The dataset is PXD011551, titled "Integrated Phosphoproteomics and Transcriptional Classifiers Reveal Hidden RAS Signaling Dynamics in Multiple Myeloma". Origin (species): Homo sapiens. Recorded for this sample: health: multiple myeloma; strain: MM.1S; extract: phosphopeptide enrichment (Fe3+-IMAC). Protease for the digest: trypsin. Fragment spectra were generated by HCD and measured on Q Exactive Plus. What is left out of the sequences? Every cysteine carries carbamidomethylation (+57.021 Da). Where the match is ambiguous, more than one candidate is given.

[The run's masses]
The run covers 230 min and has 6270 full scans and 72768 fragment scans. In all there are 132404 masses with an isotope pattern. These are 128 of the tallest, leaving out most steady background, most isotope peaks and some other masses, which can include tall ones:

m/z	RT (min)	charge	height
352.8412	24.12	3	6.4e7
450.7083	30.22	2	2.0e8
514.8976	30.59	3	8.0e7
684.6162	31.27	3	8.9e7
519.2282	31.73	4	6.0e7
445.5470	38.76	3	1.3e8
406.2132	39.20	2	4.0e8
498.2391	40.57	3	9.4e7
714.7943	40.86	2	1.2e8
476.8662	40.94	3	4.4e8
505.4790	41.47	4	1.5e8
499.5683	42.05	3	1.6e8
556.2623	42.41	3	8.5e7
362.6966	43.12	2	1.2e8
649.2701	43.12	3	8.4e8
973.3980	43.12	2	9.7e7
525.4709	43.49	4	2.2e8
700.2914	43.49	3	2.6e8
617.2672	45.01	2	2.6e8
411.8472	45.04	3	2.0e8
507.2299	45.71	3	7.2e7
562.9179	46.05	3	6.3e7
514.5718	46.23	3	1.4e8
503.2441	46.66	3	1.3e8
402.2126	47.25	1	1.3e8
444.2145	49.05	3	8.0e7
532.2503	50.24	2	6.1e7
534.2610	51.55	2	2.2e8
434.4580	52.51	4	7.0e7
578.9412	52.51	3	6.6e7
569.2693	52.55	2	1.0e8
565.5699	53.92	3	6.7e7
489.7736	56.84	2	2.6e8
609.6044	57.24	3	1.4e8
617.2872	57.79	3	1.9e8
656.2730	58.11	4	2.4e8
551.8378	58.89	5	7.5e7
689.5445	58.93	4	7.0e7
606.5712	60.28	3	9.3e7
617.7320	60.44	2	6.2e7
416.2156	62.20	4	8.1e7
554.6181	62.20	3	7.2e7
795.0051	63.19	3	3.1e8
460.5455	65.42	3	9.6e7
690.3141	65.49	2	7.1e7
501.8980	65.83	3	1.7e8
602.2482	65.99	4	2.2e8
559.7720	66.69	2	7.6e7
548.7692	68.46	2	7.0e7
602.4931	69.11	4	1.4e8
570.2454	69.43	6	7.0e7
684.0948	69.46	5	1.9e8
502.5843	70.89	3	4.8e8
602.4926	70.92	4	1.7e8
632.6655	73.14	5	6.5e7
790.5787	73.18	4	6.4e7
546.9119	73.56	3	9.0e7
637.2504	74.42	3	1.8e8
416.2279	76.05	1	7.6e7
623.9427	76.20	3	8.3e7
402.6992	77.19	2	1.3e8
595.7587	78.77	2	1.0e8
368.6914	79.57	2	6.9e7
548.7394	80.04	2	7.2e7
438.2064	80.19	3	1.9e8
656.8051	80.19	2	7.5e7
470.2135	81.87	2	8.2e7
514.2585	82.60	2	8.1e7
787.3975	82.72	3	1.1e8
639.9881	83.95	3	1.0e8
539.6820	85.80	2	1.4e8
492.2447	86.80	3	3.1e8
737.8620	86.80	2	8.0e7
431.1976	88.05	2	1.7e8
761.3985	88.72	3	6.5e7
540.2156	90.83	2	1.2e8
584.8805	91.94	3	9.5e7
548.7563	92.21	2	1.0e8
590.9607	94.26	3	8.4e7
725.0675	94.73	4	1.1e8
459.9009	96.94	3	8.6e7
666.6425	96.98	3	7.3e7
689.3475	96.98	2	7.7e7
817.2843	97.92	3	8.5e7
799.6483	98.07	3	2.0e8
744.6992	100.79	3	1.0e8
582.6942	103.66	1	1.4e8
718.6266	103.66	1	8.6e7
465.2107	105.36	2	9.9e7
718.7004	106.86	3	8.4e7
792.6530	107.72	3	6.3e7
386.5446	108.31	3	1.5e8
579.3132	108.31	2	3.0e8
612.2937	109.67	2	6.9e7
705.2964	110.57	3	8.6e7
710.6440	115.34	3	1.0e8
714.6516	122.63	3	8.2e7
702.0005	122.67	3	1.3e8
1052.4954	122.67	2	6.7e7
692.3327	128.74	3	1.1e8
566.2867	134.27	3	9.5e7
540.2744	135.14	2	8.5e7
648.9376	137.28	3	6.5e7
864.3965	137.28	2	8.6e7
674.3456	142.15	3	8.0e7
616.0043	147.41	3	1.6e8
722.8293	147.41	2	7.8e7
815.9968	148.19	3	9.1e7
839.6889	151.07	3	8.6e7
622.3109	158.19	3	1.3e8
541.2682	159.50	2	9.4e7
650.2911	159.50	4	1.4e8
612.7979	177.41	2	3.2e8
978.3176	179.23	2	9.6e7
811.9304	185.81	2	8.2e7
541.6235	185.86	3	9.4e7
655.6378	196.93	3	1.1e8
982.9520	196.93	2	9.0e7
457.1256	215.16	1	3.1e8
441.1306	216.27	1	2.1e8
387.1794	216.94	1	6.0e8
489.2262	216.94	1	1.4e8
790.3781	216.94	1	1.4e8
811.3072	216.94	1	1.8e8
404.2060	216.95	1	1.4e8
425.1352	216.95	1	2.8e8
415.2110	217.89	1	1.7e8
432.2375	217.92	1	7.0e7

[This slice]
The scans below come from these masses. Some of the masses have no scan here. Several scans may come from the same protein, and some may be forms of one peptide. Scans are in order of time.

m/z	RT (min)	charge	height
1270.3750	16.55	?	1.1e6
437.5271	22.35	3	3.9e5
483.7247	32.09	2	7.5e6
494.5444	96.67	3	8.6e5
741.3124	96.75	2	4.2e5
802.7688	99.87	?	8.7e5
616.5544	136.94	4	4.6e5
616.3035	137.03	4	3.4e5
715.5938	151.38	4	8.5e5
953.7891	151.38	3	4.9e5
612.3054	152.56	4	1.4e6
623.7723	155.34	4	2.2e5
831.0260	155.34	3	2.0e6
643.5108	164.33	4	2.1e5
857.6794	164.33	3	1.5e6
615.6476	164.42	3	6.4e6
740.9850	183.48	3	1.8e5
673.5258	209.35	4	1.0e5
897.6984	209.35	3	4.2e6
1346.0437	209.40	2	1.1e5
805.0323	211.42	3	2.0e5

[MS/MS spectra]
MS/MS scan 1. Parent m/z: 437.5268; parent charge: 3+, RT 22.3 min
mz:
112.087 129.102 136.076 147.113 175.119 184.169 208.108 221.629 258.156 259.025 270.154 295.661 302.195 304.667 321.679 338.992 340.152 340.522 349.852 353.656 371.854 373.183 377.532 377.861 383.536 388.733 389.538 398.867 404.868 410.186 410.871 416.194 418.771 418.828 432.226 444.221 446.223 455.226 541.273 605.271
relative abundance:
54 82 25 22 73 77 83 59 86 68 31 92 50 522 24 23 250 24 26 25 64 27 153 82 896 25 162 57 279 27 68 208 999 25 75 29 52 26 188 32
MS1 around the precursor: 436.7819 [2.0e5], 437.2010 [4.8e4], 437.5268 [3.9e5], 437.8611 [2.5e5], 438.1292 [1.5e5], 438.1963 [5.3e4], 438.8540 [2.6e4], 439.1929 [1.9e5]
Best match: ERRPS[Phospho]PGEM[Oxidation]R - 0.99
Matched peaks: R-NH3 immonium (112.087) | y1 (175.119) | b3(2+) (221.629) | a2 (258.156) | b4(2+) (270.154) | b5-H3PO4(2+) (304.667) | b5(2+) (353.656) | precursor-H3PO4(3+) (404.868) | precursor-CH4SO(3+) (416.194) | y4-CH4SO (444.221) | b8-H3PO4(2+) (446.223) | y5-CH4SO (541.273) | y5 (605.271)

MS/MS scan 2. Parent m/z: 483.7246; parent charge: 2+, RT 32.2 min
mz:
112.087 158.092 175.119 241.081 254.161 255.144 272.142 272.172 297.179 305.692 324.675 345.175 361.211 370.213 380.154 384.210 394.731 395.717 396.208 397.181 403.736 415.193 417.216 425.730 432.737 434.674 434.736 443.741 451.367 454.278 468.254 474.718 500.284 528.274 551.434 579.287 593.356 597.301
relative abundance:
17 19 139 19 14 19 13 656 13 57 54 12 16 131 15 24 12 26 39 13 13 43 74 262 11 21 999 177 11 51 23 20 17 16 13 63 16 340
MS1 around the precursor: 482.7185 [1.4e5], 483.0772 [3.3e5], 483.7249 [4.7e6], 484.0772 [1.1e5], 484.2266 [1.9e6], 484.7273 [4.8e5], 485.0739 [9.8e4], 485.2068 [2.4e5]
Best match: EERLS[Phospho]PR - 0.99
Matched peaks: R-NH3 immonium (112.087) | y1-NH3 (158.092) | y1 (175.119) | b2-H2O (241.081) | y2-H2O (254.161) | y2-NH3 (255.144) | y2 (272.172) | y5-H3PO4(2+) (305.692) | y6-H3PO4(2+) (370.213) | b3-H2O (397.181) | b3 (415.193) | precursor-H3PO4(2+) (434.736) | y4-H3PO4 (454.278) | precursor-H2O(2+) (474.718) | a4 (500.284) | b4 (528.274) | b5-H3PO4 (597.301)

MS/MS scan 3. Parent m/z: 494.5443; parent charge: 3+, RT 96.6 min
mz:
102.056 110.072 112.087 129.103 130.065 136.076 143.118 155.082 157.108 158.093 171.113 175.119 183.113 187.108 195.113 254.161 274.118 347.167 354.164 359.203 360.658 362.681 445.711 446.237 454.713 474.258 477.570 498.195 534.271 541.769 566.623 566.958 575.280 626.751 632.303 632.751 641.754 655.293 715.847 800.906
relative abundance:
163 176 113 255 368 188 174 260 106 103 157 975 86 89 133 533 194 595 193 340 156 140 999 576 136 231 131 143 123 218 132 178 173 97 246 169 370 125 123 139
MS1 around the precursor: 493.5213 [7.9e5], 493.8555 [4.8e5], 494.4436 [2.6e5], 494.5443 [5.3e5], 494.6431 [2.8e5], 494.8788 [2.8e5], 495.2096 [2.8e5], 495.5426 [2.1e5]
Best match: DWRQS[Phospho]PGEVGDR - 0.99
Matched peaks: E immonium (102.056) | R-NH3 immonium (112.087) | y1-H2O (157.108) | y1-NH3 (158.093) | y1 (175.119) | a2 (274.118) | y3 (347.167) | y4 (446.237) | y10-H3PO4(2+) (541.769) | y5 (575.280) | y6 (632.303) | b5-H3PO4 (655.293)

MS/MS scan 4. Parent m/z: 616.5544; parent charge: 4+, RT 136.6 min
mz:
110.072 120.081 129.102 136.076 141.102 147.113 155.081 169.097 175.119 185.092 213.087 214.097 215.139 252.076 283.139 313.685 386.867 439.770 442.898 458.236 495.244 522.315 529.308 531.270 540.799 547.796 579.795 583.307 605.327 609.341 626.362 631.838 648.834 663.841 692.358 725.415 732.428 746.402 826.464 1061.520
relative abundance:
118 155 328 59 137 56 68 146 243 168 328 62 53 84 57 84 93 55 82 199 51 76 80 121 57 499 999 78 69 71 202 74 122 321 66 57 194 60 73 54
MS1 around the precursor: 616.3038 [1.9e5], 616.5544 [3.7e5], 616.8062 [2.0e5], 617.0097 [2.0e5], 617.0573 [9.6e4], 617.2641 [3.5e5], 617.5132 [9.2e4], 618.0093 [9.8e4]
Best match: AKSELTLT[Phospho]PDPAPPM[Oxidation]AHSPLHR picked at isotope +1 - 0.50; AKSELT[Phospho]LTPDPAPPM[Oxidation]AHSPLHR picked at isotope +1 - 0.25; AKS[Phospho]ELTLTPDPAPPM[Oxidation]AHSPLHR picked at isotope +1 - 0.10
Matched peaks for the leading candidate: H immonium (110.072) | internal PA-CO (141.102) | internal PA (169.097) | y1 (175.119) | internal SP (185.092) | internal PD (213.087) | internal LT (215.139) | y10(3+) (386.867) | y12(3+) (442.898) | y4 (522.315) | y9(2+) (531.270) | y10-CH4SO(2+) (547.796) | y10(2+) (579.795) | y5 (609.341) | y12-CH4SO(2+) (631.838) | y12(2+) (663.841) | b7-H2O (725.415) | y6 (746.402) | b8-H3PO4 (826.464)

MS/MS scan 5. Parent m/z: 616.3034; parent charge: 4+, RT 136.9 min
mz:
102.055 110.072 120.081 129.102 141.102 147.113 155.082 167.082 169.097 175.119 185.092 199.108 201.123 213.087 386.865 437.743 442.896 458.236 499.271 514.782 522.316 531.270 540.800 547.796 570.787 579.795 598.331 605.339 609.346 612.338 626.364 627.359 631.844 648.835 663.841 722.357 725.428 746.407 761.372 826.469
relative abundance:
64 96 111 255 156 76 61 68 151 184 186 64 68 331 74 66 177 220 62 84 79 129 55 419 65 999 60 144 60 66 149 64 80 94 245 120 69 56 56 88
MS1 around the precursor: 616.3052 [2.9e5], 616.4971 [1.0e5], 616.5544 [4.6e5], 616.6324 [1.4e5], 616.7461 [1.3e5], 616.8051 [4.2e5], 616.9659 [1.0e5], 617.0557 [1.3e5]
Best match: AKS[Phospho]ELTLTPDPAPPM[Oxidation]AHSPLHR - 0.30; AKSELTLT[Phospho]PDPAPPM[Oxidation]AHSPLHR - 0.30; AKSELT[Phospho]LTPDPAPPM[Oxidation]AHSPLHR - 0.25
Matched peaks for the leading candidate: E immonium (102.055) | H immonium (110.072) | internal PA-CO (141.102) | internal SP-H2O (167.082) | internal PA (169.097) | y1 (175.119) | internal SP (185.092) | internal TP (199.108) | internal PD (213.087) | y10(3+) (386.865) | y12(3+) (442.896) | y9-CH4SO(2+) (499.271) | y4 (522.316) | y9(2+) (531.270) | y10-CH4SO(2+) (547.796) | y10-H2O(2+) (570.787) | y10(2+) (579.795) | y5 (609.346) | b6-H3PO4 (612.338) | y12-CH4SO(2+) (631.844) | y12(2+) (663.841) | y6 (746.407) | y14-NH3(2+) (761.372) | b8-H3PO4 (826.469)

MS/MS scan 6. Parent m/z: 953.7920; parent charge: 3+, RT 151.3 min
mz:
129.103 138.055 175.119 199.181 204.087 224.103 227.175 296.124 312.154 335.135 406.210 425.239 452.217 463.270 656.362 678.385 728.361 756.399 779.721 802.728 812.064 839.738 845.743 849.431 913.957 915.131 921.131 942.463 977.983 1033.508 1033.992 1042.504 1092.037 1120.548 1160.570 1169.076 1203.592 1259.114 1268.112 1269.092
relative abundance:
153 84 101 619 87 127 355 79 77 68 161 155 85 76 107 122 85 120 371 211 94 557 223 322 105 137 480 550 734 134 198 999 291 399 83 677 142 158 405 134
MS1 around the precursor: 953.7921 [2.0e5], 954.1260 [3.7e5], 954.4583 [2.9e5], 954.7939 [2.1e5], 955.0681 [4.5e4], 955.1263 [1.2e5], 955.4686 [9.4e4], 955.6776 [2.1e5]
Best match: LLES[Phospho]PGVEAGEGEAEKEEAGAQGRPLR - 0.99
Matched peaks: y1 (175.119) | a2 (199.181) | b2 (227.175) | b4-H3PO4 (425.239) | y9(2+) (463.270) | y12(2+) (656.362) | b7-H3PO4 (678.385) | y14(2+) (756.399) | y16(2+) (849.431) | y17(2+) (913.957) | precursor-H3PO4(3+) (921.131) | y18(2+) (942.463) | y19(2+) (977.983) | y20-H2O(2+) (1033.508) | y20-NH3(2+) (1033.992) | y20(2+) (1042.504) | y21(2+) (1092.037) | y22(2+) (1120.548) | y23-NH3(2+) (1160.570) | y23(2+) (1169.076) | y24-H3PO4(2+) (1203.592) | y25-H3PO4(2+) (1268.112)

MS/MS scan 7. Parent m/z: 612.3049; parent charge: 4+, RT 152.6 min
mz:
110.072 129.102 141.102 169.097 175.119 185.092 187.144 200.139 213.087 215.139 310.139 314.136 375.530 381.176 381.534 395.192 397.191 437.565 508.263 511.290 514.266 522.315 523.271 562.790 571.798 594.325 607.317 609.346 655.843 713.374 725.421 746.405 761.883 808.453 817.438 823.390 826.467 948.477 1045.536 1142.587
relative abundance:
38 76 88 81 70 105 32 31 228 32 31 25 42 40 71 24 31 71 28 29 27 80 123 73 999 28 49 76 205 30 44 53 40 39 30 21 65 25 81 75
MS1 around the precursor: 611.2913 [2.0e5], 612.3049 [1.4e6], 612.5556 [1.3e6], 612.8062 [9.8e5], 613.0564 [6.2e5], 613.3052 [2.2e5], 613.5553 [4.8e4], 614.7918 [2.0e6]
Best match: AKS[Phospho]ELTLTPDPAPPMAHSPLHR - 0.75; AKSELT[Phospho]LTPDPAPPMAHSPLHR - 0.15
Matched peaks for the leading candidate: H immonium (110.072) | internal PA-CO (141.102) | internal PA (169.097) | y1 (175.119) | internal SP (185.092) | internal LT-CO (187.144) | b2 (200.139) | internal PD (213.087) | internal LT (215.139) | internal PDP (310.139) | internal TPD (314.136) | internal PDPA (381.176) | y10(3+) (381.534) | internal APPM (397.191) | y12(3+) (437.565) | b5-H3PO4 (511.290) | y9-H2O(2+) (514.266) | y4 (522.315) | y9(2+) (523.271) | y10-H2O(2+) (562.790) | y10(2+) (571.798) | y11(2+) (607.317) | y5 (609.346) | y12(2+) (655.843) | b7-H3PO4 (725.421) | y6 (746.405) | y14(2+) (761.883) | y7 (817.438) | b7 (823.390) | b8-H3PO4 (826.467) | y8 (948.477) | y9 (1045.536) | y10 (1142.587)

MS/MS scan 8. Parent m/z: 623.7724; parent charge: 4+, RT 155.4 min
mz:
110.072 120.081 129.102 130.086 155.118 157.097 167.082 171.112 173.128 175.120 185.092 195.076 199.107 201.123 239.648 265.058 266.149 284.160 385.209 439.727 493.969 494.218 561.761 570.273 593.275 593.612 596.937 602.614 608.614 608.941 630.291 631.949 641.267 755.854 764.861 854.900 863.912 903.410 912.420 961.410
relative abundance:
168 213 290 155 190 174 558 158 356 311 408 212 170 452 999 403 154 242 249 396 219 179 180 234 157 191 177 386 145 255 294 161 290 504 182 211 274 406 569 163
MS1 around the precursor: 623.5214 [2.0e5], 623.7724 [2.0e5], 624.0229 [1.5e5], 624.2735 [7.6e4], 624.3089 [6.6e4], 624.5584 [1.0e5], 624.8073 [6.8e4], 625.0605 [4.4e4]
Best match: LSTTPS[Phospho]PTS[Phospho]SLHEDGVEDFRR picked at isotope +1 - 0.25; LSTTPS[Phospho]PTSS[Phospho]LHEDGVEDFRR picked at isotope +1 - 0.20; LSTT[Phospho]PSPTS[Phospho]SLHEDGVEDFRR picked at isotope +1 - 0.15; LSTT[Phospho]PSPTSS[Phospho]LHEDGVEDFRR picked at isotope +1 - 0.10
Matched peaks for the leading candidate: H immonium (110.072) | F immonium (120.081) | a2 (173.128) | y1 (175.120) | b2 (201.123) | y3(2+) (239.648) | b3-H2O (284.160) | b4-H2O (385.209) | y7(2+) (439.727) | y9(2+) (561.761) | y15(3+) (608.941) | y10(2+) (630.291) | y13-H3PO4(2+) (764.861) | y15-H3PO4(2+) (863.912)

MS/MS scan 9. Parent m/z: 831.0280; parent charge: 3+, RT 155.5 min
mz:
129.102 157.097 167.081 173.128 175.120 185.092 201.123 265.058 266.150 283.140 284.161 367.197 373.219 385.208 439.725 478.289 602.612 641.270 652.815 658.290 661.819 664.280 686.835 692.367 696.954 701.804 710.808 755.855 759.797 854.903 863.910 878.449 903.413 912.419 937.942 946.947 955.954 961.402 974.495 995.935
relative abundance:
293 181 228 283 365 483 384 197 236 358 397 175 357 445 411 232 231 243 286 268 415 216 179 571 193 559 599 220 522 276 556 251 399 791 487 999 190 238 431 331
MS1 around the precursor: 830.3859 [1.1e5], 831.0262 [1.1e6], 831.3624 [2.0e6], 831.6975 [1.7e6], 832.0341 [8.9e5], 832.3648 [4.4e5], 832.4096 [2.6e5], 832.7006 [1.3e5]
Best match: LSTT[Phospho]PSPTS[Phospho]SLHEDGVEDFRR - 0.10; LST[Phospho]TPSPTS[Phospho]SLHEDGVEDFRR - 0.10; LSTTPS[Phospho]PTS[Phospho]SLHEDGVEDFRR - 0.10; LSTT[Phospho]PSPTSS[Phospho]LHEDGVEDFRR - 0.10
Matched peaks for the leading candidate: a2 (173.128) | y1 (175.120) | b2 (201.123) | b3-H2O (284.161) | b4-H3PO4 (385.208) | y7(2+) (439.725) | y3 (478.289) | y11(2+) (686.835) | y15-H3PO4(2+) (863.910) | y7 (878.449) | y17-H3PO4(2+) (955.954) | y17-H2O(2+) (995.935)

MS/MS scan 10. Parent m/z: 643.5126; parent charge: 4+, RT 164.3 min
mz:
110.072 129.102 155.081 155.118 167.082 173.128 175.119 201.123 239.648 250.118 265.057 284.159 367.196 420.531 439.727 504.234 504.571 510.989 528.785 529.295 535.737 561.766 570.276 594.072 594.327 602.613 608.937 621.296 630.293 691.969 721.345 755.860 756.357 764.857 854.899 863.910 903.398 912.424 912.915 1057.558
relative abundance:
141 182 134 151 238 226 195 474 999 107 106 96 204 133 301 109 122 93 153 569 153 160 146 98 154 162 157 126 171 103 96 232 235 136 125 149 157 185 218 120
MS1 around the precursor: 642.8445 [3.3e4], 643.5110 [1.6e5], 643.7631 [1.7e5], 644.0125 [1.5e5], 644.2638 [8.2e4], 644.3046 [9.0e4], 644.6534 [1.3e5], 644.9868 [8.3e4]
Best match: LSTT[Phospho]PS[Phospho]PTSS[Phospho]LHEDGVEDFRR - 0.50; LST[Phospho]TPS[Phospho]PTSS[Phospho]LHEDGVEDFRR - 0.20; LST[Phospho]T[Phospho]PSPTSS[Phospho]LHEDGVEDFRR - 0.10
Matched peaks for the leading candidate: H immonium (110.072) | a2 (173.128) | y1 (175.119) | b2 (201.123) | y3(2+) (239.648) | internal PS[Phospho] (265.057) | b3-H2O (284.159) | y10(3+) (420.531) | y7(2+) (439.727) | y9(2+) (561.766) | y15(3+) (608.937) | y10(2+) (630.293) | y12-H3PO4(2+) (721.345) | y13-H3PO4(2+) (764.857) | y15-H3PO4(2+) (863.910)

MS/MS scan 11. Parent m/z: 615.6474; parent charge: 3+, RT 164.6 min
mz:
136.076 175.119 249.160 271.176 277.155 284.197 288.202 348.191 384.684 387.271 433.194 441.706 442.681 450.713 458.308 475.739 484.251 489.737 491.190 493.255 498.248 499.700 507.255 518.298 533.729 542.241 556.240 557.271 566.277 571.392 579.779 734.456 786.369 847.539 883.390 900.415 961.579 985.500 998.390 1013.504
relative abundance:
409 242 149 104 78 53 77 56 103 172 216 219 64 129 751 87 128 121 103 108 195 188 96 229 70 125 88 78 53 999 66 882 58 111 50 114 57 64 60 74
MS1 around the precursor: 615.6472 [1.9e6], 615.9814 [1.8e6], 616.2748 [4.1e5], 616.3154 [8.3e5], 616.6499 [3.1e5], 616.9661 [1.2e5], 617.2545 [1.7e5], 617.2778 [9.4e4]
Best match: KRTS[Phospho]SEDNLYLAVLR - 0.40; KRTSS[Phospho]EDNLYLAVLR - 0.40; KRT[Phospho]SSEDNLYLAVLR - 0.20
Matched peaks for the leading candidate: Y immonium (136.076) | y1 (175.119) | internal LY-CO (249.160) | y2-NH3 (271.176) | internal LY (277.155) | internal LAV (284.197) | y2 (288.202) | internal YLA (348.191) | y3 (387.271) | b7(2+) (442.681) | b8-H3PO4(2+) (450.713) | y4 (458.308) | b8-NH3(2+) (491.190) | b8(2+) (499.700) | b9-H3PO4(2+) (507.255) | b9(2+) (556.240) | y5 (571.392) | y6 (734.456) | b7-H3PO4 (786.369) | y7 (847.539) | b8-H3PO4 (900.415) | y8 (961.579) | b8 (998.390) | b9-H3PO4 (1013.504)

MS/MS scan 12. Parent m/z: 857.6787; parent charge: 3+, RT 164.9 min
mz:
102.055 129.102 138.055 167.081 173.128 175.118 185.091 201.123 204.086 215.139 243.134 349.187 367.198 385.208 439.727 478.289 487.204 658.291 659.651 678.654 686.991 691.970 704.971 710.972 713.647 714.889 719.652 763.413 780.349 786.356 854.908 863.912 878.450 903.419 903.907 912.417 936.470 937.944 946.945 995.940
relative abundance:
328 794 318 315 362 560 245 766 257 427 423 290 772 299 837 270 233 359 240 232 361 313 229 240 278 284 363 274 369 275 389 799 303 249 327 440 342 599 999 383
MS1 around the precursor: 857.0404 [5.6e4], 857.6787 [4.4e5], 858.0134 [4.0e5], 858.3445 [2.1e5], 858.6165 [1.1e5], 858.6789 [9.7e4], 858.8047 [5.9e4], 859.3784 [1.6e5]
Best match: LSTT[Phospho]PS[Phospho]PTSS[Phospho]LHEDGVEDFRR - 0.25; LSTT[Phospho]PS[Phospho]PTS[Phospho]SLHEDGVEDFRR - 0.25; LSTT[Phospho]PS[Phospho]PT[Phospho]SSLHEDGVEDFRR - 0.15; LST[Phospho]TPS[Phospho]PTSS[Phospho]LHEDGVEDFRR - 0.05
Matched peaks for the leading candidate: E immonium (102.055) | a2 (173.128) | y1 (175.118) | b2 (201.123) | b4-H3PO4 (385.208) | y7(2+) (439.727) | y3 (478.289) | y15-H3PO4(2+) (863.912) | y7 (878.450) | y17-H3PO4(2+) (995.940)

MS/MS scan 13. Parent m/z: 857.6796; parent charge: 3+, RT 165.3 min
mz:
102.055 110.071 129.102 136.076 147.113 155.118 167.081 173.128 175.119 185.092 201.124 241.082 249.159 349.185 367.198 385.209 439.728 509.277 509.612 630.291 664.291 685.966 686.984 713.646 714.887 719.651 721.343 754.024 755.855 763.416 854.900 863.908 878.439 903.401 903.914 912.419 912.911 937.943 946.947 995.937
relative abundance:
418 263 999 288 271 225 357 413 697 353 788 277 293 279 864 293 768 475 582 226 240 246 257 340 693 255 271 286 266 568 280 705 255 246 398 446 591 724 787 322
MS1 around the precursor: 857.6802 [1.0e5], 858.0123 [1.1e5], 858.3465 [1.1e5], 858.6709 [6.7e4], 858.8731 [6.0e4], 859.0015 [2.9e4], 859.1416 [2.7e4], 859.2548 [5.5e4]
Best match: LSTT[Phospho]PS[Phospho]PTSS[Phospho]LHEDGVEDFRR - 0.60; LST[Phospho]TPS[Phospho]PTSS[Phospho]LHEDGVEDFRR - 0.15; LSTT[Phospho]PS[Phospho]PTS[Phospho]SLHEDGVEDFRR - 0.05
Matched peaks for the leading candidate: E immonium (102.055) | H immonium (110.071) | a2 (173.128) | y1 (175.119) | b2 (201.124) | b4-H3PO4 (385.209) | y7(2+) (439.728) | y10(2+) (630.291) | y12-H3PO4(2+) (721.343) | y15-H3PO4(2+) (863.908) | y7 (878.439) | y17-H3PO4(2+) (995.937)

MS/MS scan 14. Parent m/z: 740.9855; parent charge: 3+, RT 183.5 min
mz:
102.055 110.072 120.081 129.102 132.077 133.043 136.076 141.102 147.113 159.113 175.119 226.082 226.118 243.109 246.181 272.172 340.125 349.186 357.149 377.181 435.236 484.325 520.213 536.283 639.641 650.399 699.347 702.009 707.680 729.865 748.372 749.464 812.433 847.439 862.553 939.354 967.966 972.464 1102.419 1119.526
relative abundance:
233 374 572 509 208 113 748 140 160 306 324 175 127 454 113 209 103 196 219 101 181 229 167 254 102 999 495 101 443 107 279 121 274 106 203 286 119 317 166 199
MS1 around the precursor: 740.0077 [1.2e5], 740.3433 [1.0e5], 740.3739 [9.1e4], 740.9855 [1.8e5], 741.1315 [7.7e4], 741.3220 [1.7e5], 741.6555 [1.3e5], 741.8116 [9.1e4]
Best match: SRS[Phospho]PSDSAAYFCIYTYPR - 0.50; SRSPSDS[Phospho]AAYFCIYTYPR - 0.20; SRSPS[Phospho]DSAAYFCIYTYPR - 0.15; S[Phospho]RSPSDSAAYFCIYTYPR - 0.10
Matched peaks for the leading candidate: F immonium (120.081) | C(cam) immonium (133.043) | Y immonium (136.076) | y1 (175.119) | y2 (272.172) | y3 (435.236) | y4 (536.283) | y5 (699.347) | y6 (812.433) | b9 (939.354) | y7 (972.464) | b10 (1102.419) | y8 (1119.526)

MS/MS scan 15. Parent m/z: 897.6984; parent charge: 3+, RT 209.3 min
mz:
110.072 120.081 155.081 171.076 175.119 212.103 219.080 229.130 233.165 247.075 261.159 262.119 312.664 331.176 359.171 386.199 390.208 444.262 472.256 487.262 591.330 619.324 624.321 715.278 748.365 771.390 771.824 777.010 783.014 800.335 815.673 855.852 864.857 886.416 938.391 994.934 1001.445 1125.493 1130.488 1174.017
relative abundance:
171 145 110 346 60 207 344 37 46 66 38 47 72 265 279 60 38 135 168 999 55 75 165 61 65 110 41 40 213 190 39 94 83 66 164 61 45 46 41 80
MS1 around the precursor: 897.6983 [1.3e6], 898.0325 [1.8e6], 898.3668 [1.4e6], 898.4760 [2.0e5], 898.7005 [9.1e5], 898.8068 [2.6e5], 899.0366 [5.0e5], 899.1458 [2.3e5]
Best match: DMPGGFLFEGLS[Phospho]DDEDDFHPNTR - 0.99
Matched peaks: H immonium (110.072) | F immonium (120.081) | internal PG (155.081) | y1 (175.119) | internal PN (212.103) | a2 (219.080) | internal FL-CO (233.165) | b2 (247.075) | internal FL (261.159) | internal GGF (262.119) | y5(2+) (312.664) | internal PGGF (359.171) | y6(2+) (386.199) | y3 (390.208) | internal PGGFL (472.256) | y4 (487.262) | internal PGGFLF (619.324) | y5 (624.321) | y12-H3PO4(2+) (715.278) | y6 (771.390) | y13-H3PO4(2+) (771.824) | y14-H3PO4(2+) (800.335) | y21(3+) (815.673) | y15-H3PO4(2+) (864.857) | y7 (886.416) | y16-H3PO4(2+) (938.391) | y17-H3PO4(2+) (994.934) | y8 (1001.445) | y20-H3PO4(2+) (1125.493) | y9 (1130.488) | y21-H3PO4(2+) (1174.017)

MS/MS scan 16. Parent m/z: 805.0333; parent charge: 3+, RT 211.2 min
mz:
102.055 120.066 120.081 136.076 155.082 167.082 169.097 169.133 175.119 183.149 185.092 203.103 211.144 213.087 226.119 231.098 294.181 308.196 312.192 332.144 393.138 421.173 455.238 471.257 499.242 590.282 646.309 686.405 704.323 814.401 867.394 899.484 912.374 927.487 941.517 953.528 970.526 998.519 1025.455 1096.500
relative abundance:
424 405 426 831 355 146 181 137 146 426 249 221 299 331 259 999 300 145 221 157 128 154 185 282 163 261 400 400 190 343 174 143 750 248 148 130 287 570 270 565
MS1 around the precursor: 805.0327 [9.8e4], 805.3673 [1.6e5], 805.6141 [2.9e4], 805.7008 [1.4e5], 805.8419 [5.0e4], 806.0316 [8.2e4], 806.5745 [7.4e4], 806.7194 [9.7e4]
Best match: RWSS[Phospho]FPALAPLTYDNYTTET - 0.60; RWS[Phospho]SFPALAPLTYDNYTTET - 0.25
Matched peaks for the leading candidate: y1-H2O (102.055) | y1 (120.066) | F immonium (120.081) | Y immonium (136.076) | internal PA (169.097) | internal PL-CO (183.149) | internal TT-H2O (185.092) | internal TT (203.103) | internal PL (211.144) | y2-H2O (231.098) | internal PLT-H2O (294.181) | internal PLT (312.192) | y3-H2O (332.144) | internal YDN (393.138) | b6(2+) (421.173) | b4-H3PO4 (499.242) | internal PLTYD (590.282) | b5-H3PO4 (646.309) | internal PLTYDN (704.323) | b7-H3PO4 (814.401) | b7 (912.374) | b8-H3PO4 (927.487) | b9-H3PO4 (998.519) | b8 (1025.455) | b9 (1096.500)

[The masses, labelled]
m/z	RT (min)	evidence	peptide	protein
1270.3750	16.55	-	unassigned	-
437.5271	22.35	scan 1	ERRPS[Phospho]PGEM[Oxidation]R	PPP1R18
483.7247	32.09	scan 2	EERLS[Phospho]PR	PPP1R18
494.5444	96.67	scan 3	DWRQS[Phospho]PGEVGDR	PPP1R18
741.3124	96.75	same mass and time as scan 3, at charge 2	DWRQS[Phospho]PGEVGDR	PPP1R18
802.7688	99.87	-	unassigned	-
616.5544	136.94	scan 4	AKSELTLT[Phospho]PDPAPPM[Oxidation]AHSPLHR picked at isotope +1 (site uncertain)	SPHK2
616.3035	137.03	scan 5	AKS[Phospho]ELTLTPDPAPPM[Oxidation]AHSPLHR (site uncertain)	SPHK2
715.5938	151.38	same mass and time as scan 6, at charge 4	LLES[Phospho]PGVEAGEGEAEKEEAGAQGRPLR	PPP1R18
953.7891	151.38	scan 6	LLES[Phospho]PGVEAGEGEAEKEEAGAQGRPLR	PPP1R18
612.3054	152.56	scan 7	AKS[Phospho]ELTLTPDPAPPMAHSPLHR (site uncertain)	SPHK2
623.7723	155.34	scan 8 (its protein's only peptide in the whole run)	LSTTPS[Phospho]PTS[Phospho]SLHEDGVEDFRR picked at isotope +1 (only a guess)	TOX4, if the peptide is right (rests on one peptide)
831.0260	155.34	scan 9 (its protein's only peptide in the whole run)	LSTT[Phospho]PSPTS[Phospho]SLHEDGVEDFRR (only a guess)	TOX4, if the peptide is right (rests on one peptide)
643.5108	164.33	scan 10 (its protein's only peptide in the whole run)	LSTT[Phospho]PS[Phospho]PTSS[Phospho]LHEDGVEDFRR (only a guess)	TOX4, if the peptide is right (rests on one peptide)
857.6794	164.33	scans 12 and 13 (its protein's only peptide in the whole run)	LSTT[Phospho]PS[Phospho]PTSS[Phospho]LHEDGVEDFRR (uncertain)	TOX4, if the peptide is right (rests on one peptide)
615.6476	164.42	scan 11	KRTS[Phospho]SEDNLYLAVLR (site uncertain)	PLEC
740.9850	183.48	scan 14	SRS[Phospho]PSDSAAYFCIYTYPR (site uncertain)	SPHK2
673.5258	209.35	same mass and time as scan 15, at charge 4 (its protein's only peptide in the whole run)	DMPGGFLFEGLS[Phospho]DDEDDFHPNTR	UBL7 (rests on one peptide)
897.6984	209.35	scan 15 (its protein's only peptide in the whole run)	DMPGGFLFEGLS[Phospho]DDEDDFHPNTR	UBL7 (rests on one peptide)
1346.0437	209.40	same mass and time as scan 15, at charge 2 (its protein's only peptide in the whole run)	DMPGGFLFEGLS[Phospho]DDEDDFHPNTR	UBL7 (rests on one peptide)
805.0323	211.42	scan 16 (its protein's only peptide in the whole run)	RWSS[Phospho]FPALAPLTYDNYTTET (site uncertain)	DUSP22 (rests on one peptide)

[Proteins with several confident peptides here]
- Scans 1, 2, 3 and 6: 4 peptides of Phostensin (PPP1R18, Q6NYC8). These scans cover residues 121-130, 141-147, 171-182 and 365-391 of its 613 residues.
- Scans 4, 5, 7 and 14: 2 peptides of Sphingosine kinase 2 (SPHK2, Q9NRA0). These scans cover residues 105-122 and 397-418 of its 654 residues.